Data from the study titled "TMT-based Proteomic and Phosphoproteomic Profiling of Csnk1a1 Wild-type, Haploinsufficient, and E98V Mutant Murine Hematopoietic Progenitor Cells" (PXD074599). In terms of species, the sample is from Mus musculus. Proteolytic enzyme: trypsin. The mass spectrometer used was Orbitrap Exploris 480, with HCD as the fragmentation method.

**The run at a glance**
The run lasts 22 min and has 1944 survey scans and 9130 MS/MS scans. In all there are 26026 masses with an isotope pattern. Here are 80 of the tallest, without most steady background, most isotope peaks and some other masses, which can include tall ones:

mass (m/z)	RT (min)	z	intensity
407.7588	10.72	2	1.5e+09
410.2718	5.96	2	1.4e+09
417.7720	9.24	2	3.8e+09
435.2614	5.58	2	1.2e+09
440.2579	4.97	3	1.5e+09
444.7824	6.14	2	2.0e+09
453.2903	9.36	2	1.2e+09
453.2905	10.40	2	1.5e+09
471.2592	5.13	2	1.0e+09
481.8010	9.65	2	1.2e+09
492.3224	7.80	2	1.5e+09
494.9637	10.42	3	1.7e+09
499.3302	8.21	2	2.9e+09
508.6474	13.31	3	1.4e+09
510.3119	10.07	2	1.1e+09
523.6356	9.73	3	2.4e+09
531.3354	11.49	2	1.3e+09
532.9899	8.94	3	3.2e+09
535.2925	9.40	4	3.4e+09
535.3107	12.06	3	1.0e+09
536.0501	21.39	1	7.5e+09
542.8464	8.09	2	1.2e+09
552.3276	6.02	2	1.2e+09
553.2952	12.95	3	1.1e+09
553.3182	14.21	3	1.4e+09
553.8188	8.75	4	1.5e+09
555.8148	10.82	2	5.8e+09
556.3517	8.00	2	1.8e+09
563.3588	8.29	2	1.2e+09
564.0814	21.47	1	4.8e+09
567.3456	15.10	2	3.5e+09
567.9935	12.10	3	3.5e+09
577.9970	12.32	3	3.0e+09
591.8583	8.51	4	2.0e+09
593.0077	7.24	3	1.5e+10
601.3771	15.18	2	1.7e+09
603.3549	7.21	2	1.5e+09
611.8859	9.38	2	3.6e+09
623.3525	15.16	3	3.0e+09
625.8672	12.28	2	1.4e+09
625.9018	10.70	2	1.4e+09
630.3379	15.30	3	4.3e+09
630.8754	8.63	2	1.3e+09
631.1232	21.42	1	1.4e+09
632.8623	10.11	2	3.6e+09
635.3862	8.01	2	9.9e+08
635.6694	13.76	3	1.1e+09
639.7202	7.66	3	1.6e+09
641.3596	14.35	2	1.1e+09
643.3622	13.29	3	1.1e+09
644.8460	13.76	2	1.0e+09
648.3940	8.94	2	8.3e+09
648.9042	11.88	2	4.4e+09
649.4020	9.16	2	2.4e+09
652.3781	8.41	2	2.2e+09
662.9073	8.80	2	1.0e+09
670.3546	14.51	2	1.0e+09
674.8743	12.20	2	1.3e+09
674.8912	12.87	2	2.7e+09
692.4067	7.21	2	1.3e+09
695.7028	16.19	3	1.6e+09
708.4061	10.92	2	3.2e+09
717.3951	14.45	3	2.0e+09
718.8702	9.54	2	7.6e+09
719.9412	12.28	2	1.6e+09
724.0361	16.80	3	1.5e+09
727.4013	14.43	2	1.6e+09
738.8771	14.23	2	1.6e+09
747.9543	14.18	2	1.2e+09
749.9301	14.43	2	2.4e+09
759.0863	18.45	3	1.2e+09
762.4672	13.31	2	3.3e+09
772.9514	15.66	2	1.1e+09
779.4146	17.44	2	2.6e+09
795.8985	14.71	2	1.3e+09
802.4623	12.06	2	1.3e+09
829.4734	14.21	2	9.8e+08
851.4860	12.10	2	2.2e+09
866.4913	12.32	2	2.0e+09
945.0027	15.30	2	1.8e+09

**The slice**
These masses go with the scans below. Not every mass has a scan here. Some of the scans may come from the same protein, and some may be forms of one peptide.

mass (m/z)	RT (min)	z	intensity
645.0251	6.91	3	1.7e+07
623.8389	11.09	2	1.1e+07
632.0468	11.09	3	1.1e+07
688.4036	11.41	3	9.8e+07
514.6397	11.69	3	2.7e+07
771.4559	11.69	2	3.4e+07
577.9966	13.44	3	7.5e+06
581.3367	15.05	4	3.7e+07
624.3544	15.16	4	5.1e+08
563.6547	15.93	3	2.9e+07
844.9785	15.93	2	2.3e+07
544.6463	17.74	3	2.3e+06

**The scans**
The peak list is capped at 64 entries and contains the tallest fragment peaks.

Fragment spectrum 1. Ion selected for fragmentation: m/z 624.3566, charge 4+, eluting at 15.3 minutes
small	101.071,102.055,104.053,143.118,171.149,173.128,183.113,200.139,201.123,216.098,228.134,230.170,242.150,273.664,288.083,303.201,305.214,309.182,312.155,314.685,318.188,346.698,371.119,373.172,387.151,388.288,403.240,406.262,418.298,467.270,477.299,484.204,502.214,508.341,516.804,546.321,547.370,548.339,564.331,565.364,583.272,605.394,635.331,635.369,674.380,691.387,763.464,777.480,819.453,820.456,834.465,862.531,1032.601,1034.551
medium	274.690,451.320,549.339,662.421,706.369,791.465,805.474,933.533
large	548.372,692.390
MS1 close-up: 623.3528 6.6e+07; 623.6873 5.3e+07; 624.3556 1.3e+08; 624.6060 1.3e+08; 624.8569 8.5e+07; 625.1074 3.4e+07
Best hit: [TMTpro]-TASAGIQVVGDDLTVTNPK[TMTpro] (99%)
Labelled peaks: 101.07 imm(Q); 173.13 internal TV-CO; 183.11 internal TV-H2O; 200.14 internal QV-CO; 201.12 internal TV; 216.10 internal TN; 228.13 internal QV; 242.15 internal IQ; 274.69 y2++; 288.08 internal GDD; 305.21 intact tag; 387.15 internal VGDD; 406.26 b1; 451.32 y1; 477.30 b2; 546.32 b3-H2O; 548.37 y2; 564.33 b3; 635.37 b4; 662.42 y3; 674.38 b5-H2O; 692.39 b5; 763.46 y4; 777.48 a6; 805.47 b6; 862.53 y5; 933.53 b7; 1032.60 b8

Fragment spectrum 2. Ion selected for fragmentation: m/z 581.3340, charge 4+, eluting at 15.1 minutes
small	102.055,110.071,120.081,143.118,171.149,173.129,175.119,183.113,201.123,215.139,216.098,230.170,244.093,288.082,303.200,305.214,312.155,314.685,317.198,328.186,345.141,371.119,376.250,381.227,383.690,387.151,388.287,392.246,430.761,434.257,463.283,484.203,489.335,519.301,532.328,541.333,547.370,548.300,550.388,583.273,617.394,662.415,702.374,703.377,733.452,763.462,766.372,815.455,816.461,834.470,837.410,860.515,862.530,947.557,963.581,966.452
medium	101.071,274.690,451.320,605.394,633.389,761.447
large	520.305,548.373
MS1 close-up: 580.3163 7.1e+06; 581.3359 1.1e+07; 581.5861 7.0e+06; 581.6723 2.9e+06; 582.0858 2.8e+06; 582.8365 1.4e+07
Relative to scan 1, this peptide measures about 172.09 Da lighter. Recurring here: scan 1's y1, y2, y2++, y3, y4 and y5. Moved by the same mass: scan 1's b3 to 392.25 (b1 here), b4 to 463.28 (b2 here), b5 to 520.31 (b3 here), b6 to 633.39 (b4 here), b7 to 761.45 (b5 here).
Best hit: [TMTpro]-SAGIQVVGDDLTVTNPK[TMTpro] (99%)
Labelled peaks: 101.07 imm(Q); 173.13 internal TV-CO; 183.11 internal TV-H2O; 201.12 internal TV; 215.14 internal LT; 216.10 internal TN; 274.69 y2++; 288.08 internal GDD; 305.21 intact tag; 387.15 internal VGDD; 392.25 b1; 451.32 y1; 463.28 b2; 520.31 b3; 548.37 y2; 605.39 a4; 633.39 b4; 662.42 y3; 733.45 a5; 761.45 b5; 763.46 y4; 860.52 b6; 862.53 y5; 963.58 y6

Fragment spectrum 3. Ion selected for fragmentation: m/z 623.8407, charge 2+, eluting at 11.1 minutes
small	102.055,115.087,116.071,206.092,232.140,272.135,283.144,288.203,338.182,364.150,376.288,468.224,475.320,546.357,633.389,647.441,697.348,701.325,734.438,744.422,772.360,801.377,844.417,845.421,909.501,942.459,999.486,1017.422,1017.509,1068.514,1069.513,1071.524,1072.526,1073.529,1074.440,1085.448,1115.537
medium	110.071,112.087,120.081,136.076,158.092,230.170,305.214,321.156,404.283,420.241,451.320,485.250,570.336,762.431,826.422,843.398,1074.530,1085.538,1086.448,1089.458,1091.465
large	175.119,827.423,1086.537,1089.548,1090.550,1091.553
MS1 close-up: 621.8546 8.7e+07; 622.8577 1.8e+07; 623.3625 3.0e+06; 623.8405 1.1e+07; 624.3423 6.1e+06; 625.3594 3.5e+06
Best hit: [TMTpro]-VAASEFYR (99%)
Labelled peaks: 102.06 imm(E); 112.09 imm(R-NH3); 120.08 imm(F); 136.08 imm(Y); 158.09 y1-NH3; 175.12 y1; 305.21 intact tag; 321.16 y2-NH3; 338.18 y2; 364.15 internal SEF; 376.29 a1; 404.28 b1; 468.22 y3-NH3; 475.32 b2; 485.25 y3; 546.36 b3; 633.39 b4; 701.33 y5; 734.44 a5; 744.42 b5-H2O; 762.43 b5; 772.36 y6; 843.40 y7; 909.50 b6

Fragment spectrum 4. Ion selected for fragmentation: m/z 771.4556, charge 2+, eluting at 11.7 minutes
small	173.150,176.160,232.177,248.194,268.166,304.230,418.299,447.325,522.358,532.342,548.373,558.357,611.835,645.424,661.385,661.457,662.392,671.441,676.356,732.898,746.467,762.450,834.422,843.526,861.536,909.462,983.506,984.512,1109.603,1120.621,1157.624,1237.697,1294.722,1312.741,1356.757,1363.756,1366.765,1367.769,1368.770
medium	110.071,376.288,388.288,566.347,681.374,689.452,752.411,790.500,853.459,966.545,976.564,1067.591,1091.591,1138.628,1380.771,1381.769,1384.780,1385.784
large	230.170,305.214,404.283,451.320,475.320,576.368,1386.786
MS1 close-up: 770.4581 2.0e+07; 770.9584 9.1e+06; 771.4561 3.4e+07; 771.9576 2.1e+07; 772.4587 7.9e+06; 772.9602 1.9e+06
Best hit: [TMTpro]-VATLTADDK[TMTpro] (99%)
Labelled peaks: 305.21 intact tag; 376.29 a1; 404.28 b1; 447.33 a2; 451.32 y1; 475.32 b2; 548.37 a3; 558.36 b3-H2O; 566.35 y2; 576.37 b3; 661.46 a4; 671.44 b4-H2O; 681.37 y3; 689.45 b4; 752.41 y4; 762.45 precursor-H2O++; 790.50 b5; 843.53 b6-H2O; 853.46 y5; 861.54 b6; 966.55 y6; 976.56 b7; 1067.59 y7; 1091.59 b8; 1120.62 y8-H2O; 1138.63 y8

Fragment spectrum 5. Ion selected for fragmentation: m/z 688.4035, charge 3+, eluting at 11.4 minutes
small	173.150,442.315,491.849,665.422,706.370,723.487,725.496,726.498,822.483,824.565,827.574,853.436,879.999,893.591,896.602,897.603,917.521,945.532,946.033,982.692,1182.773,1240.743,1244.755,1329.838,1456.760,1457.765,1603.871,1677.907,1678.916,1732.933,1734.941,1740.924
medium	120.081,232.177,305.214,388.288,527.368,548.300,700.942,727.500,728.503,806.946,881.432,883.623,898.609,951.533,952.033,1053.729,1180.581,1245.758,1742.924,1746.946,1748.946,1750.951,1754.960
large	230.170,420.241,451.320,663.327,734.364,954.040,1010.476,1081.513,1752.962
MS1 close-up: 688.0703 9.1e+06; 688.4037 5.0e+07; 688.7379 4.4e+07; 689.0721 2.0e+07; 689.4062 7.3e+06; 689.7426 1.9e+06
Best hit: [TMTpro]-DQDAFEAVK[TMTpro]K[TMTpro] (99%)
Labelled peaks: 120.08 imm(F); 305.21 intact tag; 420.24 b1; 442.32 y2++; 451.32 y1; 491.85 y3++; 527.37 y4++; 548.30 b2; 663.33 b3; 665.42 y6++; 700.94 y7++; 706.37 a4; 734.36 b4; 806.95 b9++; 822.48 y9++; 853.44 a5; 881.43 b5; 883.62 y2; 982.69 y3; 1010.48 b6; 1053.73 y4; 1081.51 b7; 1180.58 b8; 1182.77 y5; 1329.84 y6

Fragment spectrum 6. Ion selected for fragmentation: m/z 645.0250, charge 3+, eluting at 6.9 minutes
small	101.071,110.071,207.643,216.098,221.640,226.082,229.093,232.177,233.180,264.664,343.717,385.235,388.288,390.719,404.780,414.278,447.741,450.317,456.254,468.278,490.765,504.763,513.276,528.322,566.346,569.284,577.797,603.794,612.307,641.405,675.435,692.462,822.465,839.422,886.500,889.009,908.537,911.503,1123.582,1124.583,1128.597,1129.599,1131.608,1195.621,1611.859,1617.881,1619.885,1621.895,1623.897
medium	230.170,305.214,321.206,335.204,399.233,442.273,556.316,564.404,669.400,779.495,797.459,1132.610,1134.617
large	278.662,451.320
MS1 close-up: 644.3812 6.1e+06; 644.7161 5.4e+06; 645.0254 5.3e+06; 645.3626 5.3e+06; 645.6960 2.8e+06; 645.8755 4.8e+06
Best hit: [TMTpro]-HNLQNNESQLK[TMTpro] (90%)
Labelled peaks: 101.07 imm(Q); 110.07 imm(H); 216.10 internal SQ; 221.64 b1++; 229.09 internal NN; 278.66 b2++; 305.21 intact tag; 335.20 b3++; 390.72 b4-NH3++; 399.23 b4++; 414.28 a1; 442.27 b1; 447.74 b5-NH3++; 451.32 y1; 456.25 b5++; 504.76 b6-NH3++; 513.28 b6++; 528.32 a2; 556.32 b2; 564.40 y2; 569.28 b7-NH3++; 577.80 b7++; 612.31 b8-H2O++; 641.41 a3; 669.40 b3; 675.44 y3-NH3; 692.46 y3; 779.50 y4; 797.46 b4; 908.54 y5; 911.50 b5

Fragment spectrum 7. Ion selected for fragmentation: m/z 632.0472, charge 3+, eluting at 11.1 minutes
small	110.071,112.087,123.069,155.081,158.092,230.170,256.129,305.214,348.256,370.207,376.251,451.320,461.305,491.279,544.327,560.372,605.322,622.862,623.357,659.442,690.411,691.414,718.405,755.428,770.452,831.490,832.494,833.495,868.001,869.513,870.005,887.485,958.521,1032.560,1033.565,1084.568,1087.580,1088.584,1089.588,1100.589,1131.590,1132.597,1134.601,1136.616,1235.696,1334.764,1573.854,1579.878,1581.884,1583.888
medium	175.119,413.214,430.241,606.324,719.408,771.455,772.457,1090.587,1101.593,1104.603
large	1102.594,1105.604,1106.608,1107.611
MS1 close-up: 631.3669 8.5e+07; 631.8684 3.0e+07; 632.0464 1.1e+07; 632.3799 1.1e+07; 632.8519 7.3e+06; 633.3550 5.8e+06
Best hit: [TMTpro]-GVVVVGVEDREK[TMTpro] (90%)
Labelled peaks: 112.09 imm(R-NH3); 305.21 intact tag; 451.32 y1; 461.31 b2; 560.37 b3; 659.44 b4; 1136.62 y7; 1235.70 y8; 1334.76 y9

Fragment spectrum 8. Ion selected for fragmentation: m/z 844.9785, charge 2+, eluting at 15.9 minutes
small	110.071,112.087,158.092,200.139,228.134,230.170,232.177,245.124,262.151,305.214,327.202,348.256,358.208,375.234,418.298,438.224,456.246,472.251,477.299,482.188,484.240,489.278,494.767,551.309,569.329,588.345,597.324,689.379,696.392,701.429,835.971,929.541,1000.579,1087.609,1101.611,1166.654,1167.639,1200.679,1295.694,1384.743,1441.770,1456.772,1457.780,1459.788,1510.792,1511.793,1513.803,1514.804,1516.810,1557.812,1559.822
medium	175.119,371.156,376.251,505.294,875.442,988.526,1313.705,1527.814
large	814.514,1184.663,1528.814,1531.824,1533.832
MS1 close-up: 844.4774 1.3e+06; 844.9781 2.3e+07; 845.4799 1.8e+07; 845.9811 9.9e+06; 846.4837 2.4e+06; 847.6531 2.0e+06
Best hit: [TMTpro]-AEPSADLLVNLSR (99%)
Labelled peaks: 112.09 imm(R-NH3); 158.09 y1-NH3; 175.12 y1; 200.14 internal NL-CO; 228.13 internal NL; 245.12 y2-NH3; 262.15 y2; 305.21 intact tag; 327.20 internal LVN; 348.26 a1; 358.21 y3-NH3; 371.16 internal PSAD; 375.23 y3; 376.25 b1; 472.25 y4-NH3; 477.30 a2; 484.24 internal PSADL; 489.28 y4; 505.29 b2; 588.35 y5; 597.32 internal PSADLL; 689.38 b4; 701.43 y6; 814.51 y7; 835.97 precursor-H2O++; 875.44 b6; 929.54 y8; 988.53 b7; 1000.58 y9; 1087.61 y10; 1101.61 b8; 1166.65 y11-H2O; 1167.64 y11-NH3; 1184.66 y11; 1200.68 b9; 1295.69 y12-H2O; 1313.71 y12

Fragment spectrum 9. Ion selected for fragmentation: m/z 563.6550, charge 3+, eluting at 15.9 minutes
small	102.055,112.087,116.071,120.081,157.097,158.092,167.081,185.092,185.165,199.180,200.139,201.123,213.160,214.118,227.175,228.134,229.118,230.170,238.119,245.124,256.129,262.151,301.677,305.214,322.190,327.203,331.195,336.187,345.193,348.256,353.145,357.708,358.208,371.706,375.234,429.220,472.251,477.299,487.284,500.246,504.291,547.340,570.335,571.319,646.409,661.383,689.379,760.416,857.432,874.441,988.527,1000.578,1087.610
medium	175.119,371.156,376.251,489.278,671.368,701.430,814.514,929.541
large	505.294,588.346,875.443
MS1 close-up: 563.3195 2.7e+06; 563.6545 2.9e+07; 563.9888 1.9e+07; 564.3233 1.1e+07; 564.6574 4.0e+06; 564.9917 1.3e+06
Same neutral mass as scan 8, at another charge and at about the same time. The peaks in common include scan 8's y3, y4, y5, y6, y7, y8, y9 and y10.
Best hit: [TMTpro]-AEPSADLLVNLSR (99%)
Labelled peaks: 102.06 imm(E); 112.09 imm(R-NH3); 157.10 internal PS-CO; 158.09 y1-NH3; 167.08 internal PS-H2O; 175.12 y1; 185.09 internal PS; 185.17 internal LV-CO; 199.18 internal LL-CO; 200.14 internal NL-CO; 201.12 internal LS; 213.16 internal LV; 214.12 internal VN; 227.18 internal LL; 228.13 internal NL; 229.12 internal DL; 238.12 internal PSA-H2O; 245.12 y2-NH3; 256.13 internal PSA; 262.15 y2; 305.21 intact tag; 327.20 internal LVN; 348.26 a1; 358.21 y3-NH3; 371.16 internal PSAD; 375.23 y3; 376.25 b1; 472.25 y4-NH3; 477.30 a2; 487.28 b2-H2O; 489.28 y4; 505.29 b2; 570.34 y5-H2O; 571.32 y5-NH3; 588.35 y5; 661.38 a4; 671.37 b4-H2O; 689.38 b4; 701.43 y6; 760.42 b5; 814.51 y7; 857.43 b6-H2O; 875.44 b6; 929.54 y8; 988.53 b7; 1000.58 y9; 1087.61 y10

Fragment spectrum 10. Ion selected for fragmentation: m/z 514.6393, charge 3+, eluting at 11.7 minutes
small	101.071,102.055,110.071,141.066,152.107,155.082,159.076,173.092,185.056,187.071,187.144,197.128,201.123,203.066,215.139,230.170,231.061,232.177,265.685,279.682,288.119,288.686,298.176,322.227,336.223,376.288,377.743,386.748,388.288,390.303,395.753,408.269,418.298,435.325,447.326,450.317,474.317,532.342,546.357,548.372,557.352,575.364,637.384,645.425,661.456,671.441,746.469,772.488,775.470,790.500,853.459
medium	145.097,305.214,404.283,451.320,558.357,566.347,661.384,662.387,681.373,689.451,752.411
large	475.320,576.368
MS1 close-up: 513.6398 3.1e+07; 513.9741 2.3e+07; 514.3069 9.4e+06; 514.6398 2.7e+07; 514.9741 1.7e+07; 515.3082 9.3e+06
The same neutral mass as scan 4, in a different charge state and at about the same time. Recurring here: that scan's b3, b4, b5, y1, y2, y3, y4 and y5.
Best hit: [TMTpro]-VATLTADDK[TMTpro] (99%)
Labelled peaks: 145.10 internal AT-CO; 155.08 internal AT-H2O; 159.08 internal AD-CO; 173.09 internal AT; 187.07 internal AD; 187.14 internal TL-CO; 197.13 internal TL-H2O; 203.07 internal DD-CO; 215.14 internal TL; 231.06 internal DD; 288.12 internal TAD; 305.21 intact tag; 376.29 a1; 404.28 b1; 447.33 a2; 451.32 y1; 475.32 b2; 548.37 a3; 558.36 b3-H2O; 566.35 y2; 576.37 b3; 661.46 a4; 671.44 b4-H2O; 681.37 y3; 689.45 b4; 752.41 y4; 772.49 b5-H2O; 790.50 b5; 853.46 y5

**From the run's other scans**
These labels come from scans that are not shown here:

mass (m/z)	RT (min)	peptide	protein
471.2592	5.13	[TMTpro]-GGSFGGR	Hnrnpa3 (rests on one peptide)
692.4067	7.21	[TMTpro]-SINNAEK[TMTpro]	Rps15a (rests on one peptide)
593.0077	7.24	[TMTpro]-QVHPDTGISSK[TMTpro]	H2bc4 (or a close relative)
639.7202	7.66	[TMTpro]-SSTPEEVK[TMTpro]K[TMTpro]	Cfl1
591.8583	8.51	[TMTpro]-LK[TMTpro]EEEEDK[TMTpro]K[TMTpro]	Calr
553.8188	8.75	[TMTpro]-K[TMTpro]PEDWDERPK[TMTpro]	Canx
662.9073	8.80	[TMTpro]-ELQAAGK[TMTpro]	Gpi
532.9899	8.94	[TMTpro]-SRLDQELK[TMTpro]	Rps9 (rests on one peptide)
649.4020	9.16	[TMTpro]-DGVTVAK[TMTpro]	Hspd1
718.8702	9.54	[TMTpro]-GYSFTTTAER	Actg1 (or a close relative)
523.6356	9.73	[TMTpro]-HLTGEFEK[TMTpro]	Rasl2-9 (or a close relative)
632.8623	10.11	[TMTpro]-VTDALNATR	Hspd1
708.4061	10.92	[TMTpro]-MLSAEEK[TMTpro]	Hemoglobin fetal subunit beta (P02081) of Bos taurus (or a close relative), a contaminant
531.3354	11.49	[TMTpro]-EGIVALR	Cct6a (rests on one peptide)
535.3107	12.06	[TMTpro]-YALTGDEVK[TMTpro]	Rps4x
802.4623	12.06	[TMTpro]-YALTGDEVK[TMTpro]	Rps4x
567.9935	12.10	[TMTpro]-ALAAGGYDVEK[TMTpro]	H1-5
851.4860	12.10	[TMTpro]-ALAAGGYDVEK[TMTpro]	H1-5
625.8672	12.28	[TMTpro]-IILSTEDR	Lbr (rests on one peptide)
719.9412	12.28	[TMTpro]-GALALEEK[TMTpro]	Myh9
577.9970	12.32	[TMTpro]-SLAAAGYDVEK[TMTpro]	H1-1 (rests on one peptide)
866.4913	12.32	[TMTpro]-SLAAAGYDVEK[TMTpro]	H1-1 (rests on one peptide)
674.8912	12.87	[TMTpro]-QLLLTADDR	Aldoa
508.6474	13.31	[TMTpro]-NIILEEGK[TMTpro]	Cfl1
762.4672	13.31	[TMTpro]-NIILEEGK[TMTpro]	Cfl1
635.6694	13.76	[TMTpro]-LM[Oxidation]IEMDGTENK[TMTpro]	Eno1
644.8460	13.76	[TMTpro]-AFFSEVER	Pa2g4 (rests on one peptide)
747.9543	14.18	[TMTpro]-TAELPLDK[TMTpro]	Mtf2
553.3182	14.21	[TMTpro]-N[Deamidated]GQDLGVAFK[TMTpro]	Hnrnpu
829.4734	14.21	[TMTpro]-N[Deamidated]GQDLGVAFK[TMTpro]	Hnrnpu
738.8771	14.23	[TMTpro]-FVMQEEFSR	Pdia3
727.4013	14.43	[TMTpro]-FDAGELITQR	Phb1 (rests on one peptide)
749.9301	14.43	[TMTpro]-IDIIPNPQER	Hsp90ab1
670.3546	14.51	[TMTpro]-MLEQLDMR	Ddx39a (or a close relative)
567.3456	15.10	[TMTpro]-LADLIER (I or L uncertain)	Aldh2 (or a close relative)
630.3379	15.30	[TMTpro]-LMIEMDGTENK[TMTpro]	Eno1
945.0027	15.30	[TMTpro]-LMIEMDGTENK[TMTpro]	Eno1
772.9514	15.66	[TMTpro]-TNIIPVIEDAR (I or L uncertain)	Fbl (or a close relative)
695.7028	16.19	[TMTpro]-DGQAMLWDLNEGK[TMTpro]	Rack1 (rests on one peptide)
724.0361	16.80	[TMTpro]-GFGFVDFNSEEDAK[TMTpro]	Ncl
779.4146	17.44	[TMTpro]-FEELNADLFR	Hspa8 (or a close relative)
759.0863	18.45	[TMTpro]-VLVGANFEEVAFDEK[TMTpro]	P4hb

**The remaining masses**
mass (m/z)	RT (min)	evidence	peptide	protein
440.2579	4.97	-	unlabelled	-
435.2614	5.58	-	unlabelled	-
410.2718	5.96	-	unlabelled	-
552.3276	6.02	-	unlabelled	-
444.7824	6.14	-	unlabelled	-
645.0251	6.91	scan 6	[TMTpro]-HNLQNNESQLK[TMTpro]	Smc2
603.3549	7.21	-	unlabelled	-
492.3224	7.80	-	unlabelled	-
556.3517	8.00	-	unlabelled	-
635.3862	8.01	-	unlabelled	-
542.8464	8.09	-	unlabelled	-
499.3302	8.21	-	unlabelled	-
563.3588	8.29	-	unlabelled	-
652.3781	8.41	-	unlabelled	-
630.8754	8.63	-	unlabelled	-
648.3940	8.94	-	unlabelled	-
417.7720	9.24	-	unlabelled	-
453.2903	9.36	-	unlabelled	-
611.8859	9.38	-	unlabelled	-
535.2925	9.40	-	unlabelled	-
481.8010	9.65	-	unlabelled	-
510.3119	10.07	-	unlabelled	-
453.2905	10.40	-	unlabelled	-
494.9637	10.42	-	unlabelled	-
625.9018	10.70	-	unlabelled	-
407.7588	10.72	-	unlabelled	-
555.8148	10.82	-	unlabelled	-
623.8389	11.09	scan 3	[TMTpro]-VAASEFYR	Eno1 (or a close relative)
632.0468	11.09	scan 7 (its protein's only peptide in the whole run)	[TMTpro]-GVVVVGVEDREK[TMTpro]	Taco1 (rests on one peptide)
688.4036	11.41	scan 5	[TMTpro]-DQDAFEAVK[TMTpro]K[TMTpro]	Smc2
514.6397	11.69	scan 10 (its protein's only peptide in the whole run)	[TMTpro]-VATLTADDK[TMTpro]	Tm7sf3 (rests on one peptide)
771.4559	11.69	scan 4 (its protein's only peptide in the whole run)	[TMTpro]-VATLTADDK[TMTpro]	Tm7sf3 (rests on one peptide)
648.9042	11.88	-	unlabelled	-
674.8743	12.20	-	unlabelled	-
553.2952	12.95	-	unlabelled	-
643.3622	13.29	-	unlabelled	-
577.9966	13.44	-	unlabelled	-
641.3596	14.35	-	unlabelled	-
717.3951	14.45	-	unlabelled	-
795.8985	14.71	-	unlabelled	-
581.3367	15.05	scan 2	[TMTpro]-SAGIQVVGDDLTVTNPK[TMTpro]	Eno1
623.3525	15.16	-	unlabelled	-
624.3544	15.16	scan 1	[TMTpro]-TASAGIQVVGDDLTVTNPK[TMTpro]	Eno1
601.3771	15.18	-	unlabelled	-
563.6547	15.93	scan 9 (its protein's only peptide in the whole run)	[TMTpro]-AEPSADLLVNLSR	Sigirr (rests on one peptide)
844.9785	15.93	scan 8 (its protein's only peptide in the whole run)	[TMTpro]-AEPSADLLVNLSR	Sigirr (rests on one peptide)
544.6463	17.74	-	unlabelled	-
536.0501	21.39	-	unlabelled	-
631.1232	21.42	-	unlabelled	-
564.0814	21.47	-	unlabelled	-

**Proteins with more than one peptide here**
- Scans 1, 2 and 3: 3 peptides of Alpha-enolase (Eno1, P17182). These scans cover residues 246-253 and 308-326 of its 434 residues. 1 of the peptides could also come from a close relative.
- Scans 5 and 6: 2 peptides of Structural maintenance of chromosomes protein 2 (Smc2, Q8CG48). These scans cover residues 447-456 and 899-909 of its 1191 residues.